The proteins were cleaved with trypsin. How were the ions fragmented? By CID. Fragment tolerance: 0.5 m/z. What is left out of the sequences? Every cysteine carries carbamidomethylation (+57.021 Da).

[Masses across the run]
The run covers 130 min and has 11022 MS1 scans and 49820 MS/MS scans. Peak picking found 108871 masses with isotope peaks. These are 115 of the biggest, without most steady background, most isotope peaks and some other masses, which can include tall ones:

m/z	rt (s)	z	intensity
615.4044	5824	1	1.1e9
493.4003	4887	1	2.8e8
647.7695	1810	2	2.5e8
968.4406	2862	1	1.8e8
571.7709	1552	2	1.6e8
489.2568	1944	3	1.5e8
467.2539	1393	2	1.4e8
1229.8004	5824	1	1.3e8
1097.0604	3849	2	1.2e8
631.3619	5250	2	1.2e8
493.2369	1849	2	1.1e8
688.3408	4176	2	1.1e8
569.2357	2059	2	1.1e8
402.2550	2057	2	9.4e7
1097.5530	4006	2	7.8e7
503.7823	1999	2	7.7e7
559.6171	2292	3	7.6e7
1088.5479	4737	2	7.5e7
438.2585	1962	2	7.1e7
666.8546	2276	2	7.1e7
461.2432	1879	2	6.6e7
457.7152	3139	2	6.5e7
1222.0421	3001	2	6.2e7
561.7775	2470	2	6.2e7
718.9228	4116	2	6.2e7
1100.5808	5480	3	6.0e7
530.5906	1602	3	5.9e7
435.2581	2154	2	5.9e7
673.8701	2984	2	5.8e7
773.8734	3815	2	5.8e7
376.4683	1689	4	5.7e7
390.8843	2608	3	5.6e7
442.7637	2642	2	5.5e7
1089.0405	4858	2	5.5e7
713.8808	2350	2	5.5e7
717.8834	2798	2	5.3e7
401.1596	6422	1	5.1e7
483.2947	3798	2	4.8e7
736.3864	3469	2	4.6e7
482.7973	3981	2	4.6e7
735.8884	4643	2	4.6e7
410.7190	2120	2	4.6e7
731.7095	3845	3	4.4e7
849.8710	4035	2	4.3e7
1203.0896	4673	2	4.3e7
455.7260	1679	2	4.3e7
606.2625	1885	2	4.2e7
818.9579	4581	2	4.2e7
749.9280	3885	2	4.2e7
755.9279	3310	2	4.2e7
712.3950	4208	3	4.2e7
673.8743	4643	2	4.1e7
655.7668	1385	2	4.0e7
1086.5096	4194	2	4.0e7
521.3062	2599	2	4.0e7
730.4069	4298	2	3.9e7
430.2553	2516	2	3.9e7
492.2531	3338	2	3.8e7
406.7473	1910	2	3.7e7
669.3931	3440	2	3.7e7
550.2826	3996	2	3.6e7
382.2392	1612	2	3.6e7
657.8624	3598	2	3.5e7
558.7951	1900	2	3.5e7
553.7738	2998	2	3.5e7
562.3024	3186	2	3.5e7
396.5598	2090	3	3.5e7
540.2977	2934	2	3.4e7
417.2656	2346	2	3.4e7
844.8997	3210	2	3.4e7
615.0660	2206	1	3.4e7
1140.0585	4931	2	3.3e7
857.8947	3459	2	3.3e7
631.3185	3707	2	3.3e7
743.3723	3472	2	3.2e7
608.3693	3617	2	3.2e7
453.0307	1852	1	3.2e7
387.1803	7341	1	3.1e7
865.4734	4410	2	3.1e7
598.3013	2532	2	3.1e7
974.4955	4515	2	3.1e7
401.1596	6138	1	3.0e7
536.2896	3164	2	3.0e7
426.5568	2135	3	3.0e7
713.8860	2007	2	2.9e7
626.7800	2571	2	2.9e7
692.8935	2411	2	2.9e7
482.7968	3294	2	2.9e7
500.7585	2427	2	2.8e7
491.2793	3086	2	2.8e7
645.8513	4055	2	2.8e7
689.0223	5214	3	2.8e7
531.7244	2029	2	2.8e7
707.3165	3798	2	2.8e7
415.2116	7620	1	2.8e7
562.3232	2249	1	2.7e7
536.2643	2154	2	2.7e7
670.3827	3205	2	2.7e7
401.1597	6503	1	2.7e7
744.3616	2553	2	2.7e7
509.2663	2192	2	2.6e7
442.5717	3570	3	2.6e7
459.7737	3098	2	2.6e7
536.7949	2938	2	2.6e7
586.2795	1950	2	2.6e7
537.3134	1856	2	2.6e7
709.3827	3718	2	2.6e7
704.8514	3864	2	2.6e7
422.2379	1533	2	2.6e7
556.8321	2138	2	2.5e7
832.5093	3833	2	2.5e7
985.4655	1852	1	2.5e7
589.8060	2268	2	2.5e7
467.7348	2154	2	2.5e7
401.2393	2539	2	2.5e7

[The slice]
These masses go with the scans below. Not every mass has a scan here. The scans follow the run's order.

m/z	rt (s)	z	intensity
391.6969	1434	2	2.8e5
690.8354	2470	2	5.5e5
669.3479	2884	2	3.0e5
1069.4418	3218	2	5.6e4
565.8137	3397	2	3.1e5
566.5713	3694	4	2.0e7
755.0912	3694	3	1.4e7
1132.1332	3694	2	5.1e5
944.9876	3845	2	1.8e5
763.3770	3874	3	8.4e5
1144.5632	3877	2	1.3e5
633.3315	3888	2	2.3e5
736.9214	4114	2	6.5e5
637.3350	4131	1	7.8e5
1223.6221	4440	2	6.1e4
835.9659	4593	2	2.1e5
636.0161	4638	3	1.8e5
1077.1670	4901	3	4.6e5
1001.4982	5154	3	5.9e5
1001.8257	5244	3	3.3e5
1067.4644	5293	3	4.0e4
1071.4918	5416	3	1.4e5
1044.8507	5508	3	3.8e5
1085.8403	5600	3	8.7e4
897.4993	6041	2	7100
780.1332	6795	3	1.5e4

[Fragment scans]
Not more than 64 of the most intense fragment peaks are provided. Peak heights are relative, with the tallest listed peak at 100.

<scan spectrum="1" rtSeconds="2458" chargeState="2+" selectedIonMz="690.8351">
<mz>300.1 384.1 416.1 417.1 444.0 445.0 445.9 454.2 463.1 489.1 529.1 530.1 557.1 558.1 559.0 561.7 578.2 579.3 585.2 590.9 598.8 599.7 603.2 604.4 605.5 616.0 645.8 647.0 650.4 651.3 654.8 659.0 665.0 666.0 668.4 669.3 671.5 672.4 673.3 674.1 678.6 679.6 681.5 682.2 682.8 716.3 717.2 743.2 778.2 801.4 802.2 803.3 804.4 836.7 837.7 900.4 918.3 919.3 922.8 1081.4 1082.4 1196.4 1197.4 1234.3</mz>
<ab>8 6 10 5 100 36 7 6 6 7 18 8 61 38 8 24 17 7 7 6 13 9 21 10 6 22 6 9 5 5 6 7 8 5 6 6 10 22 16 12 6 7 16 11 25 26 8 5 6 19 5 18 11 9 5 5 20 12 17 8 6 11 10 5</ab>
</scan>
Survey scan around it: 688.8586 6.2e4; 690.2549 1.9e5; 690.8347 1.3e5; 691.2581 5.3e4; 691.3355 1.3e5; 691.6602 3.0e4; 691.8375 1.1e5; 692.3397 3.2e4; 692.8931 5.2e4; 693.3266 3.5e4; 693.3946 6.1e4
Marked peaks:
ion	m/z
y4	489.1
y5 +N	603.2
y6 +L	716.3
y7 +S	803.3
y8 +D	918.3
y9 +Y	1081.4
y10 +D	1196.4
y10++	598.8
b3 +ALD	300.1
b4 +Y	463.1
b5 +D	578.2
b7 +SL	778.2
y5-H2O	585.2
y8-H2O	900.4
b5 13C	579.3
y6 13C	717.2
y7 13C	804.4
y8 13C	919.3
y9 13C	1082.4
y10 13C	1197.4
Assignment: ALDYDSLNENVK
Confidence: near certain
Also possible: n/a

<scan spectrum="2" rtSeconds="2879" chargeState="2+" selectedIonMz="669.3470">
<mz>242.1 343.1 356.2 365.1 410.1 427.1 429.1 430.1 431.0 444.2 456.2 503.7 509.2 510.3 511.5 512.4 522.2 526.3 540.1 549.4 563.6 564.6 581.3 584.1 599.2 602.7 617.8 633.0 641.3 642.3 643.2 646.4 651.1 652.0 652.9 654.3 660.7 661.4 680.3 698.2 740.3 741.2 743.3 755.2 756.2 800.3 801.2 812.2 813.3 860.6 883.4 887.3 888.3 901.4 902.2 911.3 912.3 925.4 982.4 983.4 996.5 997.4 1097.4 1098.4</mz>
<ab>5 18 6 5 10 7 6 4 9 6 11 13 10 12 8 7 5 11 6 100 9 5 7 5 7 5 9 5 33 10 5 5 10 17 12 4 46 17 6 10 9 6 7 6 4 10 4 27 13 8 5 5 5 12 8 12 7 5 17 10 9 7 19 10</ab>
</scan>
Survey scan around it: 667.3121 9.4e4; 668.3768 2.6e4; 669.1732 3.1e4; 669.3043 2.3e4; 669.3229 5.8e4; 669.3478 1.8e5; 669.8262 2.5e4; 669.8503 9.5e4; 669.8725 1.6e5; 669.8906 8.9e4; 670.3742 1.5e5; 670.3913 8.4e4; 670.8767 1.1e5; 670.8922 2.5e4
Marked peaks:
ion	m/z
y3 +MSK	365.1
y5 +YL	641.3
y7 +GN	812.2
y8 +V	911.3
y8++	456.2
y9 +A	982.4
b4	356.2
b5 +A	427.1
b6 +V	526.3
b5-NH3	410.1
b6-NH3	509.2
b8-NH3	680.3
parent-H2O++	660.7
y5 13C	642.3
y7 13C	813.3
y8 13C	912.3
y9 13C	983.4
Assignment: ANAVAVGNYLMSK
Confidence: near certain
Also possible: n/a

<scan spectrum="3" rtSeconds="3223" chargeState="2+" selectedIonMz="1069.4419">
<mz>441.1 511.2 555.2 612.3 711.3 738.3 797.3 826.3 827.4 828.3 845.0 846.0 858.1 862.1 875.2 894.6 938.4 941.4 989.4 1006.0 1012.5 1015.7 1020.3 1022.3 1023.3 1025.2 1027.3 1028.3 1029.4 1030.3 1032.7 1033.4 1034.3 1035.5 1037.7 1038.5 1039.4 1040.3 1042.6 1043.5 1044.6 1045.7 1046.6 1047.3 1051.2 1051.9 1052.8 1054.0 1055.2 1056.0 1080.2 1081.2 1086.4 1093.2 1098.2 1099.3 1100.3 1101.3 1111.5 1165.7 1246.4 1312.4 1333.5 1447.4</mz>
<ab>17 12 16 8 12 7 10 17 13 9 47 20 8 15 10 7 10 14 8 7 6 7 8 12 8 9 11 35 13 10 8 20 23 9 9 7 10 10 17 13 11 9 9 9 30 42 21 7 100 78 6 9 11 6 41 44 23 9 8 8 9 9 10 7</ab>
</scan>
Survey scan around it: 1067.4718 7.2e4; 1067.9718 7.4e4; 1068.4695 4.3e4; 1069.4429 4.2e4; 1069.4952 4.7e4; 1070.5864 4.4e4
Marked peaks:
ion	m/z
y5	555.2
y7 +GV	711.3
y8 +N(+0.98)	826.3
y9 +D	941.4
y10 +S	1028.3
y11 +A	1099.3
y12 +F	1246.4
y13 +S	1333.5
y14 +N	1447.4
y18++	938.4
b9	1039.4
b12 +ASD	1312.4
b8-NH3	875.2
b9-NH3	1022.3
b10-NH3	1093.2
b9-NH3 13C	1023.3
y10 13C	1029.4
y11 13C	1100.3
Assignment: DFANNENSFASDN(+0.98)GVGMGYK
Confidence: near certain
Also possible: n/a

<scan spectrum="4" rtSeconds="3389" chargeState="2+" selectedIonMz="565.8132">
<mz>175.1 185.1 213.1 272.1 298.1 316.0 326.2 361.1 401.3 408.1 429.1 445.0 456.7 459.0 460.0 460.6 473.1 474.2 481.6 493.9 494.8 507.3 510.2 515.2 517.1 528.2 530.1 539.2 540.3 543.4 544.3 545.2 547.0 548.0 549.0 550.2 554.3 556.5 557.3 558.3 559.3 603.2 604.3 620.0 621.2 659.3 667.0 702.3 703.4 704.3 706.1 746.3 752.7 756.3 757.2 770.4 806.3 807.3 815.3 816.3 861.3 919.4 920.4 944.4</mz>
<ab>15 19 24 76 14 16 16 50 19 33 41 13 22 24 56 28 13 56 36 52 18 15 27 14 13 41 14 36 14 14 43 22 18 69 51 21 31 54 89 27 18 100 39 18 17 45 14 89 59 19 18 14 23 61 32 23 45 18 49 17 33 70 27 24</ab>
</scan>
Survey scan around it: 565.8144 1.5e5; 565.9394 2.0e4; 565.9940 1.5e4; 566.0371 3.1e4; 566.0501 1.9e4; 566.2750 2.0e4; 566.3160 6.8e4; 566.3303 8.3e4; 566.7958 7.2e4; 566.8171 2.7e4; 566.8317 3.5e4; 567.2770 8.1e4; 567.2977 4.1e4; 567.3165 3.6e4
Marked peaks:
ion	m/z
y1 +R	175.1
y2 +W	361.1
y3 +I	474.2
y4 +E	603.2
y5 +V	702.3
y6 +I	815.3
y6++	408.1
y7 +E	944.4
b3 +VSE	316.0
b4 +I	429.1
b5 +V	528.2
b7 +EI	770.4
b3-H2O	298.1
b5-H2O	510.2
parent-H2O++	556.5
y4 13C	604.3
y6 13C	816.3
Assignment: VSEIVEIWR
Confidence: likely
Also possible: VSEIVELWR (long shot)
I/L variants: identical fragment masses.

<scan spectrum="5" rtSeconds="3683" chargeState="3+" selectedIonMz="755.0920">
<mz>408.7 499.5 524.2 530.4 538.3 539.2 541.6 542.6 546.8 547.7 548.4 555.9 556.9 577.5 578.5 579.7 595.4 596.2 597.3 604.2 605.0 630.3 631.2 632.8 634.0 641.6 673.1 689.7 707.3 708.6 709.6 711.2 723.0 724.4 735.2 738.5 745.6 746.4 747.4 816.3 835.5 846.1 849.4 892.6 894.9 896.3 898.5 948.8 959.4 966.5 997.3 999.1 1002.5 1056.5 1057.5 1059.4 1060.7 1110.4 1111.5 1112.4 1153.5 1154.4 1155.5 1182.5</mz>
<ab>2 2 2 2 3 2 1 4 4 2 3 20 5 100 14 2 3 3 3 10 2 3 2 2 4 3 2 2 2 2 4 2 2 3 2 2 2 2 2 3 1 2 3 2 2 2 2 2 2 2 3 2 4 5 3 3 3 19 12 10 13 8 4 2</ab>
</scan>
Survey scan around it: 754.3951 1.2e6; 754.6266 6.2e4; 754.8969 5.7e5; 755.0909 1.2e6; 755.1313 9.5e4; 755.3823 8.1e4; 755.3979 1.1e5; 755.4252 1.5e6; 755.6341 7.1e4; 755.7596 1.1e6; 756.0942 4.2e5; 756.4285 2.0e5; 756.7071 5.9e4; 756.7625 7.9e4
Marked peaks:
ion	m/z
y5	630.3
y9	1056.5
y10 +P	1153.5
y10++	577.5
b8	997.3
b9 +L	1110.4
b9++	555.9
b10++ +P	604.2
b17++	1002.5
b7-H2O	816.3
y9 13C	1057.5
b9 13C	1111.5
y10 13C	1154.4
Assignment: KKFETLSYLPPLTDEQLLK
Confidence: near certain
Also possible: n/a

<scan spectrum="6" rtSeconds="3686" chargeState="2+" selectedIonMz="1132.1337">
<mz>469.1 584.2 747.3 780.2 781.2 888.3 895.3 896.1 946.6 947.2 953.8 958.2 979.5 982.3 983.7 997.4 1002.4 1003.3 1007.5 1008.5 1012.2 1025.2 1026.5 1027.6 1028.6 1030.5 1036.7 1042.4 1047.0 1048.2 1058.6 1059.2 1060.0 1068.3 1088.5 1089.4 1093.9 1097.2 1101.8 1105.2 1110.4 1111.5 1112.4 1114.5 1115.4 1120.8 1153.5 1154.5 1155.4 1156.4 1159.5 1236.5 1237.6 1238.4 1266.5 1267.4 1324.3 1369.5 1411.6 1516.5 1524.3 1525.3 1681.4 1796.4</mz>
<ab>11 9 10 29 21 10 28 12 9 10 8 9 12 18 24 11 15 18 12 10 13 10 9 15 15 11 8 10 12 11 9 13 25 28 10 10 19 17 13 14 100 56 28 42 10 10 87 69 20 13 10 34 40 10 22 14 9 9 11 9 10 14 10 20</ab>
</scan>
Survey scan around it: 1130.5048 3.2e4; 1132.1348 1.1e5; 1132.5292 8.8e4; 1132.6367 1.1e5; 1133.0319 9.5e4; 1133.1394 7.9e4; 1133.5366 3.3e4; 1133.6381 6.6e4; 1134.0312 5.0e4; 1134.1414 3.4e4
Same neutral mass as scan 5, at another charge and at about the same time. The peaks in common include that scan's b8, b9 and y10.
Marked peaks:
ion	m/z
y10	1153.5
y11 +L	1266.5
y13 +SY	1516.5
b6	747.3
b8 +SY	997.4
b9 +L	1110.4
y12-H2O	1411.6
b8-H2O	979.5
b18++ or y18-H2O++	1059.2
b9 13C	1111.5
y10 13C	1154.5
y11 13C	1267.4
Assignment: KKFETLSYLPPLTDEQLLK
Confidence: very likely
Also possible: n/a

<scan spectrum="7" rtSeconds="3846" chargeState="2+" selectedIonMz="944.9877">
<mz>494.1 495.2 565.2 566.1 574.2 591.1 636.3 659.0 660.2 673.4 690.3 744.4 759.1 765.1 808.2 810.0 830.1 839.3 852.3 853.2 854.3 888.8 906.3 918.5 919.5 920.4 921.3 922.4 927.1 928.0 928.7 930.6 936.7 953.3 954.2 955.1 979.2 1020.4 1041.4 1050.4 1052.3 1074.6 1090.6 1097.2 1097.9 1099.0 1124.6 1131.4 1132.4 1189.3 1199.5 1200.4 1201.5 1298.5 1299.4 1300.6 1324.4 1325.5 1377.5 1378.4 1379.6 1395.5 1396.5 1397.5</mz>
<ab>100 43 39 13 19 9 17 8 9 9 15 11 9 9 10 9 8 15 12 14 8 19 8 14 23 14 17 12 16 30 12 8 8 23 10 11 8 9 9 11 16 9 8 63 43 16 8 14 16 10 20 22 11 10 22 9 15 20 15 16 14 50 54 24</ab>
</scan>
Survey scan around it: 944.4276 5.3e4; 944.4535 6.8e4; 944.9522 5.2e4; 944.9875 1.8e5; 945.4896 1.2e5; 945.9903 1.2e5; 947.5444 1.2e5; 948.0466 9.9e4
Marked peaks:
ion	m/z
y4	494.1
y5 +A	565.2
y6 +A	636.3
y7 +E	765.1
y8 +S	852.3
y9 +T	953.3
y10 +V	1052.3
y11 +F	1199.5
y12 +V	1298.5
b5	591.1
b6 +V	690.3
b10	1124.6
b13 +EAA	1395.5
b5-NH3	574.2
b9-NH3	1020.4
b13-H2O	1377.5
parent-NH3++	936.7
y4 13C	495.2
y5 13C	566.1
y9 13C	954.2
b13 13C	1396.5
Assignment: VTYNIVFVTSEAAPYSK
Confidence: near certain
Also possible: n/a

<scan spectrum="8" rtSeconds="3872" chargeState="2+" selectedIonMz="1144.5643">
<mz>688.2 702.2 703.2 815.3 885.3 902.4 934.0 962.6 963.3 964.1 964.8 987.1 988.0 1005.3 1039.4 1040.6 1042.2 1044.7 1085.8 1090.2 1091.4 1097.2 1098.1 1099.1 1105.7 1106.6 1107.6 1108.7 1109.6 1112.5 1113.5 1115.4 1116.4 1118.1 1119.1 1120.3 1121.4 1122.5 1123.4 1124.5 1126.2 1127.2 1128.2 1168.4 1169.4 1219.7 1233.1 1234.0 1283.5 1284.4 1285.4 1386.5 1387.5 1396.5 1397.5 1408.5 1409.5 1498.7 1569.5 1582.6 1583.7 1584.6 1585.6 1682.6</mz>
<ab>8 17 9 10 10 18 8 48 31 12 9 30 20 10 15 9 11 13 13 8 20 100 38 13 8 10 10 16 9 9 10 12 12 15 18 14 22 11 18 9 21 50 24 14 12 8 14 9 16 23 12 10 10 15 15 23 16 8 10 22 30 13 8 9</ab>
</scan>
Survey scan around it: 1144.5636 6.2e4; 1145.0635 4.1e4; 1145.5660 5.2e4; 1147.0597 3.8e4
Marked peaks:
ion	m/z
y7	702.2
y8 +I	815.3
y9 +S	902.4
y10 +H	1039.4
y11 +E	1168.4
y12 +D	1283.5
y13 +L	1396.5
y14 +W	1582.6
y17++ +YQV	987.1
b8	1005.3
b11 +DEH	1386.5
b6-H2O	688.2
b15-H2O	1682.6
y7 13C	703.2
y11 13C	1169.4
b11 13C	1387.5
y13 13C	1397.5
Assignment: SLDYQVWLDEHSIGGAELQK
Confidence: near certain
Also possible: n/a

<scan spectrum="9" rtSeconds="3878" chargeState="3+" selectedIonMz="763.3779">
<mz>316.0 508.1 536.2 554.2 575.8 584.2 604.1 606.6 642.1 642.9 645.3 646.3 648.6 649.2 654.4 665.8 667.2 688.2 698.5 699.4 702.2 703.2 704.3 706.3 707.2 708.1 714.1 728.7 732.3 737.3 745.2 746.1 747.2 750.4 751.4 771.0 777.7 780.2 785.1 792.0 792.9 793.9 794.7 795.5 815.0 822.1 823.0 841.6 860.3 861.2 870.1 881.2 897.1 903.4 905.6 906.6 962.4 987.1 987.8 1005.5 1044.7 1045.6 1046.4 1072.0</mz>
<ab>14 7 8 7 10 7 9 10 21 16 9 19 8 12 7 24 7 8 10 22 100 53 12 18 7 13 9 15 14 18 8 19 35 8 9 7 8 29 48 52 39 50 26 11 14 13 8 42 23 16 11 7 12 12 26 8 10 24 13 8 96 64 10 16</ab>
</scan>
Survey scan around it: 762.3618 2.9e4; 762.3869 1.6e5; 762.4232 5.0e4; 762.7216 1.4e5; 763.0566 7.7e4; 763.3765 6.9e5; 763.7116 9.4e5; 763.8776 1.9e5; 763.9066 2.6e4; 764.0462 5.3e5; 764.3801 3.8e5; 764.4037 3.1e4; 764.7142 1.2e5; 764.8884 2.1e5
Same neutral mass as scan 8, in a different charge state and at about the same time. Recurring here: scan 8's b8, y7 and y17++.
Marked peaks:
ion	m/z
y6	645.3
y7 +G	702.2
y14++	792.0
y15++ +V	841.6
y16++ +Q	905.6
y16+++	604.1
y17++ +Y	987.1
y18++ +D	1044.7
b3 +SLD	316.0
b6 +YQV	706.3
b8 +WL	1005.5
b12++	737.3
b13++ +I	793.9
b6-H2O	688.2
b13-H2O++	785.1
y7 13C	703.2
b6 13C	707.2
Assignment: SLDYQVWLDEHSIGGAELQK
Confidence: near certain
Also possible: n/a

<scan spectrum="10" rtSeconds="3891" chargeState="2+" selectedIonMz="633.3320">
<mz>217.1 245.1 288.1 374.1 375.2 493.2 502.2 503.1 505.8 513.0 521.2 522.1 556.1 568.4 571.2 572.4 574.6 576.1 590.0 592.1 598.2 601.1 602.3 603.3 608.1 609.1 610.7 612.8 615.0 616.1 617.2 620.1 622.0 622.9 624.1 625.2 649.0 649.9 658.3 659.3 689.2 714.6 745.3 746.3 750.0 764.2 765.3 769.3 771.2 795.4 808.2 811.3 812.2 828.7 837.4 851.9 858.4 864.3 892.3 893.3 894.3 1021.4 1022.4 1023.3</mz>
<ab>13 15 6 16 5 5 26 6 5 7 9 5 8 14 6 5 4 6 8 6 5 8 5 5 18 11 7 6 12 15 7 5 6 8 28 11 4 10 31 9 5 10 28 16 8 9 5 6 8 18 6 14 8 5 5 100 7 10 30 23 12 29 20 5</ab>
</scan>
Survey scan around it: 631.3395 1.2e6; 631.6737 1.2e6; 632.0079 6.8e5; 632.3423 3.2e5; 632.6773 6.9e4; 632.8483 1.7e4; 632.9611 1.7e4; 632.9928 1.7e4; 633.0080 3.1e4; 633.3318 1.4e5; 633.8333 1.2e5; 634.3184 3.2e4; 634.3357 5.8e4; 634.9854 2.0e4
Marked peaks:
ion	m/z
y2 +LR	288.1
y4 +DV	502.2
y6 +GV	658.3
y7 +S	745.3
y8 +F	892.3
y9 +E	1021.4
b2 +ML	245.1
b3 +E	374.1
b4 +F	521.2
b5 +S	608.1
b7 +GV	764.2
a2	217.1
a4	493.2
parent-H2O++	624.1
b3 13C	375.2
y6 13C	659.3
b7 13C	765.3
y9 13C	1022.4
Assignment: MLEFSGVDVLR
Confidence: near certain
Also possible: n/a

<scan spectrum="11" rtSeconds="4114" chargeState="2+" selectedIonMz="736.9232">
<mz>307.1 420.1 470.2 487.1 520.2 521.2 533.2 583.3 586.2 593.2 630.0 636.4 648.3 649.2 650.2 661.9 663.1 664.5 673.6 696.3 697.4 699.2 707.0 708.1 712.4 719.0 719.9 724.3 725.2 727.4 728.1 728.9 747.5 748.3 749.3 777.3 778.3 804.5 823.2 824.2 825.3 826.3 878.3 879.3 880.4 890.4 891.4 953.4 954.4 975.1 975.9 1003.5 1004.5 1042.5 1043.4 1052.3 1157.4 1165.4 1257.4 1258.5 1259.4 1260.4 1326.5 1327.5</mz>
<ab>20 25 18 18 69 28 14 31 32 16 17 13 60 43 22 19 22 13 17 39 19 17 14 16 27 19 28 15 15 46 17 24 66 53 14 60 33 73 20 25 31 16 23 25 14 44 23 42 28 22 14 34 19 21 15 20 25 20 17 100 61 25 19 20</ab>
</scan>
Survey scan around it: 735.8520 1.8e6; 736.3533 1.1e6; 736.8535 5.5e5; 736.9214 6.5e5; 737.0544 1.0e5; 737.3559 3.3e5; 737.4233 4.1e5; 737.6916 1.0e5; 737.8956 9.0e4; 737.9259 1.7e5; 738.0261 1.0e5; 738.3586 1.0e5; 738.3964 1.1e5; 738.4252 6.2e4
Marked peaks:
ion	m/z
y4	520.2
y5 +Q	648.3
y6 +E	777.3
y7 +L	890.4
y8 +L	1003.5
b5	470.2
b6 +L	583.3
b7 +L	696.3
b8 +E	825.3
b9 +Q	953.4
b12 +PYI	1326.5
y4 13C	521.2
b7 13C	697.4
y6 13C	778.3
b8 13C	826.3
y7 13C	891.4
b9 13C	954.4
y8 13C	1004.5
Assignment: LGDLALLEQPYIK
Confidence: near certain
Also possible: n/a

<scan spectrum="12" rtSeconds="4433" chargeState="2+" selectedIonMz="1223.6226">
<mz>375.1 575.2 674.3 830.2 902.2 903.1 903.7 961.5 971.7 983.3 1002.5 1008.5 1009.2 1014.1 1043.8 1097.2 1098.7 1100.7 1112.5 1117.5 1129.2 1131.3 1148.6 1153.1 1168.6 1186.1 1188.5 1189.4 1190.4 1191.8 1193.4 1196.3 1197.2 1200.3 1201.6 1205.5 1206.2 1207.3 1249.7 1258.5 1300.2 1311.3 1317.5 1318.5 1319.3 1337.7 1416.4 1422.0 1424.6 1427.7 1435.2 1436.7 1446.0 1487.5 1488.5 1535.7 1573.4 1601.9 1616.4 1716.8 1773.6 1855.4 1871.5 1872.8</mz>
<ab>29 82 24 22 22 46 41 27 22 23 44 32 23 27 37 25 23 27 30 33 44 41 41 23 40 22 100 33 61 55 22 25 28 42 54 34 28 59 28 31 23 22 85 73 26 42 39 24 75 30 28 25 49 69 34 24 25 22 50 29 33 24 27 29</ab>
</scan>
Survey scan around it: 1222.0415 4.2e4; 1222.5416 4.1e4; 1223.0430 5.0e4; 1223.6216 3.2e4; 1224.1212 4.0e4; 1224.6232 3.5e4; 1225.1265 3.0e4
Marked peaks:
ion	m/z
y3 +VEK	375.1
y5 +SL	575.2
y9	1002.5
y10 +E	1131.3
y11 +G	1188.5
y12 +E	1317.5
y13 +V	1416.4
y14 +A	1487.5
y15 +E	1616.4
y21++	1117.5
b6	674.3
b8 +GV	830.2
b11 +EAV	1129.2
b12 +E	1258.5
b15 +GEE	1573.4
b18 +QGI	1871.5
b11-NH3	1112.5
y11 13C	1189.4
y12 13C	1318.5
y14 13C	1488.5
Assignment: VLGEQFGVEAVEGEEQGISLVEK
Confidence: near certain
Also possible: n/a

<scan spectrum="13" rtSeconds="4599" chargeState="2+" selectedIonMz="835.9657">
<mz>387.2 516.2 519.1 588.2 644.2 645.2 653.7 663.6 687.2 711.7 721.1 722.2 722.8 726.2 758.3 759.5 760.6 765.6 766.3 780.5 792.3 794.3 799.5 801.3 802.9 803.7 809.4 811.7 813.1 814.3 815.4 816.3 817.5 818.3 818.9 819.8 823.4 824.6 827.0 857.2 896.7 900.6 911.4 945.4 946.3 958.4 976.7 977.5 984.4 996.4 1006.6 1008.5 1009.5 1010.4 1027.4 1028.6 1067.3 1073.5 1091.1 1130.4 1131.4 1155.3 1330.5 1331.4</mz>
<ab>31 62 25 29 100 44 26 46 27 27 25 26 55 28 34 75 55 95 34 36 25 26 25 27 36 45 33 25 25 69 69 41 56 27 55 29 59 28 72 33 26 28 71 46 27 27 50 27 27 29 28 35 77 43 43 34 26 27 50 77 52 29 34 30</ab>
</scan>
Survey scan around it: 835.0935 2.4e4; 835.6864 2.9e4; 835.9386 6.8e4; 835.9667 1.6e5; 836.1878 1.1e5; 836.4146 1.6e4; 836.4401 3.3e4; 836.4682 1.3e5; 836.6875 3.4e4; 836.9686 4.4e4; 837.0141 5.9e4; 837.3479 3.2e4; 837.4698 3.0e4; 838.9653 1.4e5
Marked peaks:
ion	m/z
y3 +LVR	387.2
y4 +E	516.2
y6 +GA	644.2
y8 +GL	814.3
y9 +M	945.4
y10 +Q	1073.5
y11 +G	1130.4
y13 +SL	1330.5
y14++ +L	722.2
b7	726.2
b8 +M	857.2
b10 +GL	1027.4
b12 +GA	1155.3
parent-H2O++	827.0
y6 13C	645.2
y9 13C	946.3
y11 13C	1131.4
y13 13C	1331.4
Assignment: NLLSLGQMGLGAELVR
Confidence: near certain
Also possible: n/a

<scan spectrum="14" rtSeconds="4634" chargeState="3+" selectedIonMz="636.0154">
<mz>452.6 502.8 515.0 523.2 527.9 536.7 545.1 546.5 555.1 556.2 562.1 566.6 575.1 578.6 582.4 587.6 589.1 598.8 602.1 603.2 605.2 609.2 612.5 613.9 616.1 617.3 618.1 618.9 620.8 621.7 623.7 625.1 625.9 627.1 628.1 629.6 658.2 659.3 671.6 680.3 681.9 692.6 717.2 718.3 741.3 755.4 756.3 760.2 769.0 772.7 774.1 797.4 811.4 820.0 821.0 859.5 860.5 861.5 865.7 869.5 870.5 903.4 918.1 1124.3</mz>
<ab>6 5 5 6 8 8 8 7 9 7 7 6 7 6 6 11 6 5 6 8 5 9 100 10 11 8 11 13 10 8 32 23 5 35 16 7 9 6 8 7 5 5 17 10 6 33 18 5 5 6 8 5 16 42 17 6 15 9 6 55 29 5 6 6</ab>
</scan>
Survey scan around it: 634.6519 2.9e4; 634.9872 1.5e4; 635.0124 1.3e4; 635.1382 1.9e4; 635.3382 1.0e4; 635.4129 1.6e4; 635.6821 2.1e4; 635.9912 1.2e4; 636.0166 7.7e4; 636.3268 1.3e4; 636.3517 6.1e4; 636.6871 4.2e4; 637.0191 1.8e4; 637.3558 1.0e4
Marked peaks:
ion	m/z
y6	717.2
y8 +SV	903.4
y11++ +PFT	625.1
y12++ +N	681.9
y14++ +EF	820.0
y15++ +V	869.5
y16+++ +P	612.5
b6	658.2
y15-H2O++	860.5
y13++ or b7	755.4
y6 13C	718.3
Assignment: APVEFNPFTSVLDTLKK
Confidence: near certain
Also possible: n/a

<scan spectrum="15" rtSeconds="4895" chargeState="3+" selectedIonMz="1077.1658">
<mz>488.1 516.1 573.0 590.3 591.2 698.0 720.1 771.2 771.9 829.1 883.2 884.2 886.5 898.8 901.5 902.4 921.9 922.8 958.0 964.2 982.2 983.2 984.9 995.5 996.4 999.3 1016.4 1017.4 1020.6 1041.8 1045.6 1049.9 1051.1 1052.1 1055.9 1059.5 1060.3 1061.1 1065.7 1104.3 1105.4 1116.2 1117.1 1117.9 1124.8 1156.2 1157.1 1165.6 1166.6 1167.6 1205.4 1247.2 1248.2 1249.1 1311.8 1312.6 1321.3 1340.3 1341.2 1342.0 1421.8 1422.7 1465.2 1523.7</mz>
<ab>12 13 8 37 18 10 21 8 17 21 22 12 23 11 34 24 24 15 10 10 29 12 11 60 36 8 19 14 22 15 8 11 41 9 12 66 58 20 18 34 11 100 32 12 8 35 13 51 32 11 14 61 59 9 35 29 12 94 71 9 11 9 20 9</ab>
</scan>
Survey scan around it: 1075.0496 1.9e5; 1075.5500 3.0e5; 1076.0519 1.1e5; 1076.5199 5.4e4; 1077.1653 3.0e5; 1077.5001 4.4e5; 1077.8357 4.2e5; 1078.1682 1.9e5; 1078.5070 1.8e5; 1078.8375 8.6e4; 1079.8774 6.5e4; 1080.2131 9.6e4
Marked peaks:
ion	m/z
y6	590.3
y9 +PVD	901.5
y10 +D	1016.4
y11++ +K	573.0
y13++ +SY	698.0
y15++ +DF	829.1
y16++ +D	886.5
y17++ +A	921.9
y18++ +F	995.5
y19++ +Q	1059.5
y20++ +L	1116.2
y21++ +V	1165.6
y22++ +Y	1247.2
y23++ +E	1311.8
y24++ +G	1340.3
y25++ +Y	1421.8
y26++ +S	1465.2
b9	999.3
b20-H2O++	1156.2
y6 13C	591.2
y9 13C	902.4
y10 13C	1017.4
Assignment: QGDSYGEYVLQFADDFSYKDPVDGSVVTK
Confidence: near certain
Also possible: n/a

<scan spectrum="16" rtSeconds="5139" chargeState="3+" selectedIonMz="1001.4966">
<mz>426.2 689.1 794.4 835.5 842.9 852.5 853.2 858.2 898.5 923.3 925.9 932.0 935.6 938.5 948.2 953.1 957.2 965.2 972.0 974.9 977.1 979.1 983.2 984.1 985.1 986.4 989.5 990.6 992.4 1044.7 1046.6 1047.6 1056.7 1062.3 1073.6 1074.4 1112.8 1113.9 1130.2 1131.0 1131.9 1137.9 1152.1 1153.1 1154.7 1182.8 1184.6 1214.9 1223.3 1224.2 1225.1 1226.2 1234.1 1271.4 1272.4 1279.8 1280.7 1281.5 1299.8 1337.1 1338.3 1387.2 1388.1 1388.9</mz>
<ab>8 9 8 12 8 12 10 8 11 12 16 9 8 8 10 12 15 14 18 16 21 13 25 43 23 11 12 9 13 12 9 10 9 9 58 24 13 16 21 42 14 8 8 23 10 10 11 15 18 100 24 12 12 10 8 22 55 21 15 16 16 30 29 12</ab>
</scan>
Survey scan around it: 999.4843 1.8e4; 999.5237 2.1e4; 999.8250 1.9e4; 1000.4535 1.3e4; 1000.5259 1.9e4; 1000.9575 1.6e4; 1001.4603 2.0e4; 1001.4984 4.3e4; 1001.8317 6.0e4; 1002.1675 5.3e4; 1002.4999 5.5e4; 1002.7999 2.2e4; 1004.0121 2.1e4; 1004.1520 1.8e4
Marked peaks:
ion	m/z
y15++	853.2
y20++	1073.6
y21++ +N	1131.0
y25++	1387.2
b17++	983.2
b18++ +F	1056.7
b4-H2O	426.2
b18-H2O++	1047.6
y24++ or b24++	1337.1
Assignment: TQTIIWNGPMGVFEFDKFAMGTEAIAK
Confidence: very likely
Also possible: n/a

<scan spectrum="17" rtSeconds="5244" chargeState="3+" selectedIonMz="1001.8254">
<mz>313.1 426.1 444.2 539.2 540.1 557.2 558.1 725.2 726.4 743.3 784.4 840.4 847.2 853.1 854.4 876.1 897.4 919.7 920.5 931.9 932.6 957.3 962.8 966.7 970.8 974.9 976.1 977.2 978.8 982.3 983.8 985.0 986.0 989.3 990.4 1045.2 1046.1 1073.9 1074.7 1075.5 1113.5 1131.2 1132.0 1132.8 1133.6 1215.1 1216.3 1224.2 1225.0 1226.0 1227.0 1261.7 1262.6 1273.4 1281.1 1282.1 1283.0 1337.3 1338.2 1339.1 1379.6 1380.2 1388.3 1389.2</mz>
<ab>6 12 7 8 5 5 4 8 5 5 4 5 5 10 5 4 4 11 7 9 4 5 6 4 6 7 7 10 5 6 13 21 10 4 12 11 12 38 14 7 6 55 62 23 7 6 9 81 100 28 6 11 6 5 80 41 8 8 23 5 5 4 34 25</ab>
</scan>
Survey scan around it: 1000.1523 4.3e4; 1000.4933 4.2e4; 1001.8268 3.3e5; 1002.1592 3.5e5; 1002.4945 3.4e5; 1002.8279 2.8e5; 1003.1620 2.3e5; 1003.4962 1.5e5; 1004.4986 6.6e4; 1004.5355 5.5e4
Marked peaks:
ion	m/z
y19++	1045.2
y20++ +G	1073.9
y21++ +N(+0.98)	1131.2
y22++ +W	1224.2
y23++ +I	1281.1
b4	444.2
b5 +I	557.2
b6 +W	743.3
b16++	919.7
b17++ +K	983.8
y22-H2O++	1215.1
b4-H2O	426.1
b5-H2O	539.2
b7-H2O	840.4
b8-H2O	897.4
y15++ or b15-H2O++	853.1
b24++ or y24++	1337.3
Assignment: TQTIIWN(+0.98)GPMGVFEFDKFAMGTEAIAK
Confidence: toss-up
Also possible: n/a

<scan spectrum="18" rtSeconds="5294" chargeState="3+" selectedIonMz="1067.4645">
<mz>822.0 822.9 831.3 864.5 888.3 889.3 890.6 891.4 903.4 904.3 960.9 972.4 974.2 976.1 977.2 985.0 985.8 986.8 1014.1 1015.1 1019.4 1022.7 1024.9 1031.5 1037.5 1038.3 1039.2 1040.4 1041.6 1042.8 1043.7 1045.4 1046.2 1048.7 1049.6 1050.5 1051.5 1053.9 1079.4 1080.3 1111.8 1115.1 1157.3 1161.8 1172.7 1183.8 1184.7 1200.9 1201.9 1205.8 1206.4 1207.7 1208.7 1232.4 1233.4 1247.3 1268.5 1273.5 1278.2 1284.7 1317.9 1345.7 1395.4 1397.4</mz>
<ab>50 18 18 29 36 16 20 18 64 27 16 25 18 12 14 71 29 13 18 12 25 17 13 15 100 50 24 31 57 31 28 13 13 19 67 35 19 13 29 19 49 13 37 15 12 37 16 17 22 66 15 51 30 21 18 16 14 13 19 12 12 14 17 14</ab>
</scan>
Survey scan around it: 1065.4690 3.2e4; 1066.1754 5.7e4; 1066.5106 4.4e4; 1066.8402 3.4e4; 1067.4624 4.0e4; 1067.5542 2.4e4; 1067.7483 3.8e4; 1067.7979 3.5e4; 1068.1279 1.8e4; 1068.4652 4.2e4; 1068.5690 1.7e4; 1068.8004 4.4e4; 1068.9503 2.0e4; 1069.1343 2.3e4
Marked peaks:
ion	m/z
y8	831.3
y9 +G	888.3
y15++	822.0
y16++ +Y	903.4
y17++ +Y	985.0
y18++ +L	1041.6
y19++ +F	1115.1
y20++ +D	1172.7
b8	972.4
b18++	1157.3
y9 13C	889.3
Assignment: WDEESPLDFLYYGEYQNYGPGADTSQR
Confidence: very likely
Also possible: n/a

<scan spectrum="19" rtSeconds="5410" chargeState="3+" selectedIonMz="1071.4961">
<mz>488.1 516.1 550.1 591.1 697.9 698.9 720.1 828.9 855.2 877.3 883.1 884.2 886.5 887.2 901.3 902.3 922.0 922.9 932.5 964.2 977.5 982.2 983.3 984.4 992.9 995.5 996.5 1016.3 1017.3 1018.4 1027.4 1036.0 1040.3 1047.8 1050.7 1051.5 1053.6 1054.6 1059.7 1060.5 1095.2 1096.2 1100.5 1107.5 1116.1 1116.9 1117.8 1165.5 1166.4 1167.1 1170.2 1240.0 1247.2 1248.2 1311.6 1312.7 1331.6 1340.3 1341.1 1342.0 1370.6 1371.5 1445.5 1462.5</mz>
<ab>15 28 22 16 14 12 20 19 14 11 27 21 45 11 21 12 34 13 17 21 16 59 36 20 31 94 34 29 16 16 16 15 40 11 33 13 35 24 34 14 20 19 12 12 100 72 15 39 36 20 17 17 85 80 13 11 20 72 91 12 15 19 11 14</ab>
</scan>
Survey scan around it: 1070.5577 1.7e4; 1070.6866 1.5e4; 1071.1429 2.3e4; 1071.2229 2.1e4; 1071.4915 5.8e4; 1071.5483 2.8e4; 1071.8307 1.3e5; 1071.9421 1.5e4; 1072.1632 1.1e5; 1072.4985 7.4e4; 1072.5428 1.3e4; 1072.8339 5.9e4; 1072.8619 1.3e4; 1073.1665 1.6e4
Relative to scan 15, this peptide measures about 17.01 Da lighter. Shared peaks include that scan's y16++, y17++, y18++, y19++, y20++, y21++, y22++ and y23++. Shifted by that mass: that scan's b9 to 982.2.
Marked peaks:
ion	m/z
y9	901.3
y10 +D	1016.3
y13++ +SYK	697.9
y15++ +DF	828.9
y16++ +D	886.5
y17++ +A	922.0
y18++ +F	995.5
y19++ +Q	1059.7
y20++ +L	1116.1
y21++ +V	1165.5
y22++ +Y	1247.2
y23++ +E	1311.6
b6	591.1
b7 +E	720.1
b8 +Y	883.1
b9 +V	982.2
b10 +L	1095.2
b12 +QF	1370.6
b9-H2O	964.2
y5-NH3 or b5-H2O	516.1
y24++ or b24++	1340.3
y9 13C	902.3
b9 13C	983.3
y10 13C	1017.3
Assignment: (-17.03)-QGDSYGEYVLQFADDFSYKDPVDGSVVTK
Confidence: near certain
Also possible: n/a

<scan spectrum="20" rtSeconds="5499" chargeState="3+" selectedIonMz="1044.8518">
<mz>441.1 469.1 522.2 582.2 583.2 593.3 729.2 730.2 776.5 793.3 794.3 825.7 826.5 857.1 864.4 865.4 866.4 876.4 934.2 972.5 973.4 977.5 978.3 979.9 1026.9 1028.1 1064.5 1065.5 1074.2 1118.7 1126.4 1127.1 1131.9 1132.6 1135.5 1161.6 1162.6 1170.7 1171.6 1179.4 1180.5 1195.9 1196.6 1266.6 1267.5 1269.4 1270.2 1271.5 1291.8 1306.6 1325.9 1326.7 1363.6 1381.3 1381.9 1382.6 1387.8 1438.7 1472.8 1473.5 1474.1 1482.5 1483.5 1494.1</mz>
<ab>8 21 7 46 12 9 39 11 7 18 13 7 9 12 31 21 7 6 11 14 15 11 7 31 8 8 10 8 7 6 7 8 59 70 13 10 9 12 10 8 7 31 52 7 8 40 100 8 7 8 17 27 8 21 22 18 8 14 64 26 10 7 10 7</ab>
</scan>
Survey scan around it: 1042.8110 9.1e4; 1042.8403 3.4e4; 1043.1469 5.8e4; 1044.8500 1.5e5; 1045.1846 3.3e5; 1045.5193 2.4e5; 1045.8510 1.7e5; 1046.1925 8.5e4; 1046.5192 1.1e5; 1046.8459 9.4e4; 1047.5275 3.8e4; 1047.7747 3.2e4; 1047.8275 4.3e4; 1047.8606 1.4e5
Marked peaks:
ion	m/z
y4	522.2
y5 +A	593.3
y7 +SL	793.3
y8 +A	864.4
y10 +SI	1064.5
y11 +D	1179.4
y12 +S	1266.6
y14 +TD	1482.5
y25++	1381.3
b5	469.1
b15++	825.7
b16++ +T	876.4
b17++ +D	934.2
b21++	1135.5
b22++ +A	1170.7
a5	441.1
y9 or b18++	977.5
y8 13C	865.4
y10 13C	1065.5
y11 13C	1180.5
Assignment: SGINPDDLVFHQLDVTDSDSIASLADFIK
Confidence: near certain
Also possible: n/a

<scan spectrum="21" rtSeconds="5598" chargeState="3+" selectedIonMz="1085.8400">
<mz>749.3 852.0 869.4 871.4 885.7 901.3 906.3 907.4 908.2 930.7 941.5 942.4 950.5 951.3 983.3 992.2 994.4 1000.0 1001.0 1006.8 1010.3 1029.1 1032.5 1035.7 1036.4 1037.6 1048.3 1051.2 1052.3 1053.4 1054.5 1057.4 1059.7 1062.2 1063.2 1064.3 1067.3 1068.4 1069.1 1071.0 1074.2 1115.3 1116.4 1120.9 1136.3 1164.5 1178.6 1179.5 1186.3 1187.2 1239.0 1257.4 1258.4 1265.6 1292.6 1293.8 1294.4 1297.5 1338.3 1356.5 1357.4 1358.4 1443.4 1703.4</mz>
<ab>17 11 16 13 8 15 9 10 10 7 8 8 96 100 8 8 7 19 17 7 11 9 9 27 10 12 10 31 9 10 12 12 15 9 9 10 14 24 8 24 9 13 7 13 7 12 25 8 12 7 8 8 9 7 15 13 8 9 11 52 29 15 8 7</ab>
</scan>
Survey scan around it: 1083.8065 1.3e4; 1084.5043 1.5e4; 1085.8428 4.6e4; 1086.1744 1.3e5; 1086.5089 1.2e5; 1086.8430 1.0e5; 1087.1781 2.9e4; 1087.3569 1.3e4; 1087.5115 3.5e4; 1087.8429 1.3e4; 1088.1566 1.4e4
Marked peaks:
ion	m/z
y7	749.3
y9 +NM	994.4
y10 +G	1051.2
y11 +I	1164.5
y16++	871.4
y18++ +SA	950.5
y19++ +V	1000.0
y20++ +A	1035.7
y21++ +A	1071.0
y22++ +V	1120.9
b8	901.3
b10 +DV	1115.3
b11 +A	1186.3
b12 +A	1257.4
b13 +V	1356.5
b14 +S	1443.4
y18-H2O++	941.5
y10 13C	1052.3
b10 13C	1116.4
b11 13C	1187.2
b13 13C	1357.4
Assignment: EVEDSELVDVAAVSAGNNYEIGNMIAEAMSK
Confidence: very likely
Also possible: n/a

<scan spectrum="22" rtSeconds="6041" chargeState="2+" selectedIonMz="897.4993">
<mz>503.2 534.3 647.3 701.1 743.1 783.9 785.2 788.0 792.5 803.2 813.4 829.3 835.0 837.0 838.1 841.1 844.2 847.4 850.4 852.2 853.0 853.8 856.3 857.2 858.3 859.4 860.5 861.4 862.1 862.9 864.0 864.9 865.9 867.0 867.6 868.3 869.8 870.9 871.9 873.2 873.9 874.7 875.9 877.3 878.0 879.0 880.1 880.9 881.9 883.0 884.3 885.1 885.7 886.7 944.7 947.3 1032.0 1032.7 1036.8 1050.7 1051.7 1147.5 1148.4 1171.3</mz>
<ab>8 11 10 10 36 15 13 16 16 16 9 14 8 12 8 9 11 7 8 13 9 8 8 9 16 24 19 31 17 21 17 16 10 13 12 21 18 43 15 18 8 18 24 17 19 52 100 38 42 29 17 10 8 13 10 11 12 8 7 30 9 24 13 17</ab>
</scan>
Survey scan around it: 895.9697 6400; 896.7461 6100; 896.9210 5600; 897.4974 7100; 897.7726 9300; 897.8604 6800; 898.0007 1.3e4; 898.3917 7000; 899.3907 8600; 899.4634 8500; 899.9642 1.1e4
Marked peaks:
ion	m/z
y5	503.2
y9	947.3
y11 +SI	1147.5
y15++	792.5
b5	534.3
b6 +L	647.3
b8 +SI	847.4
y11 13C	1148.4
Assignment: (-17.03)-QVPLLLSIGEEEAALTK
Confidence: very likely
Also possible: n/a

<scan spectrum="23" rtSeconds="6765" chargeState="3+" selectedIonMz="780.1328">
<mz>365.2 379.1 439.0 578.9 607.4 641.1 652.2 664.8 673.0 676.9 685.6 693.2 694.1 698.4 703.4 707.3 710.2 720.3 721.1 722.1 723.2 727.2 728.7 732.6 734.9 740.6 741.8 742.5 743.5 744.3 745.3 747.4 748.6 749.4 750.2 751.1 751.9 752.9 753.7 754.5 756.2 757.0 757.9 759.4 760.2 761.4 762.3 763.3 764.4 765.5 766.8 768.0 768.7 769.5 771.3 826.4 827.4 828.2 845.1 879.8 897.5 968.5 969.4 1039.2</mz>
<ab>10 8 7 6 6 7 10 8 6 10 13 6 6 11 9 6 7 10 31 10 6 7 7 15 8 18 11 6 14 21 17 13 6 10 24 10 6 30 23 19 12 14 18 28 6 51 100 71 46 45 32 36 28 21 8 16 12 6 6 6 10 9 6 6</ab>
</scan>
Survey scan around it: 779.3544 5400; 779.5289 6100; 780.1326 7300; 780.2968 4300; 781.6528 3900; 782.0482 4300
Marked peaks:
ion	m/z
y7++	365.2
y8 +P	826.4
y10 +AA	968.5
b6	607.4
b14++	685.6
b15++ +A	721.1
b16-H2O++ or b8-H2O	747.4
y9 or b19++	897.5
y10 13C	969.4
Assignment: ILPVLASALEFGSAAAPALTALLK isolated at M+1
Confidence: likely
Also possible: n/a

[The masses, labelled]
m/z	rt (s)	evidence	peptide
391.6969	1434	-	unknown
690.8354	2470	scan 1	ALDYDSLNENVK
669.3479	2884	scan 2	ANAVAVGNYLMSK
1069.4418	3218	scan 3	DFANNENSFASDN(+0.98)GVGMGYK
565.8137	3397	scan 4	VSEIVEIWR (I or L uncertain)
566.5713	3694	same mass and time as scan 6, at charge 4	KKFETLSYLPPLTDEQLLK
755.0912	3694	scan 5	KKFETLSYLPPLTDEQLLK
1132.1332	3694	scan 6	KKFETLSYLPPLTDEQLLK
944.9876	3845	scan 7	VTYNIVFVTSEAAPYSK
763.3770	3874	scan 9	SLDYQVWLDEHSIGGAELQK
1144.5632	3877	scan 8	SLDYQVWLDEHSIGGAELQK
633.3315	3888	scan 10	MLEFSGVDVLR
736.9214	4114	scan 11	LGDLALLEQPYIK
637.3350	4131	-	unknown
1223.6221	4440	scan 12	VLGEQFGVEAVEGEEQGISLVEK
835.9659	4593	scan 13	NLLSLGQMGLGAELVR
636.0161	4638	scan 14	APVEFNPFTSVLDTLKK
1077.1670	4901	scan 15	QGDSYGEYVLQFADDFSYKDPVDGSVVTK
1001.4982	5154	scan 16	TQTIIWNGPMGVFEFDKFAMGTEAIAK
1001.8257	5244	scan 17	TQTIIWN(+0.98)GPMGVFEFDKFAMGTEAIAK (uncertain)
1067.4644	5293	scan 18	WDEESPLDFLYYGEYQNYGPGADTSQR
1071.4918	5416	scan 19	(-17.03)-QGDSYGEYVLQFADDFSYKDPVDGSVVTK
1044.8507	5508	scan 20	SGINPDDLVFHQLDVTDSDSIASLADFIK
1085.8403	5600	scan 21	EVEDSELVDVAAVSAGNNYEIGNMIAEAMSK
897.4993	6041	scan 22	(-17.03)-QVPLLLSIGEEEAALTK
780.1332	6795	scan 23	ILPVLASALEFGSAAAPALTALLK isolated at M+1 (uncertain)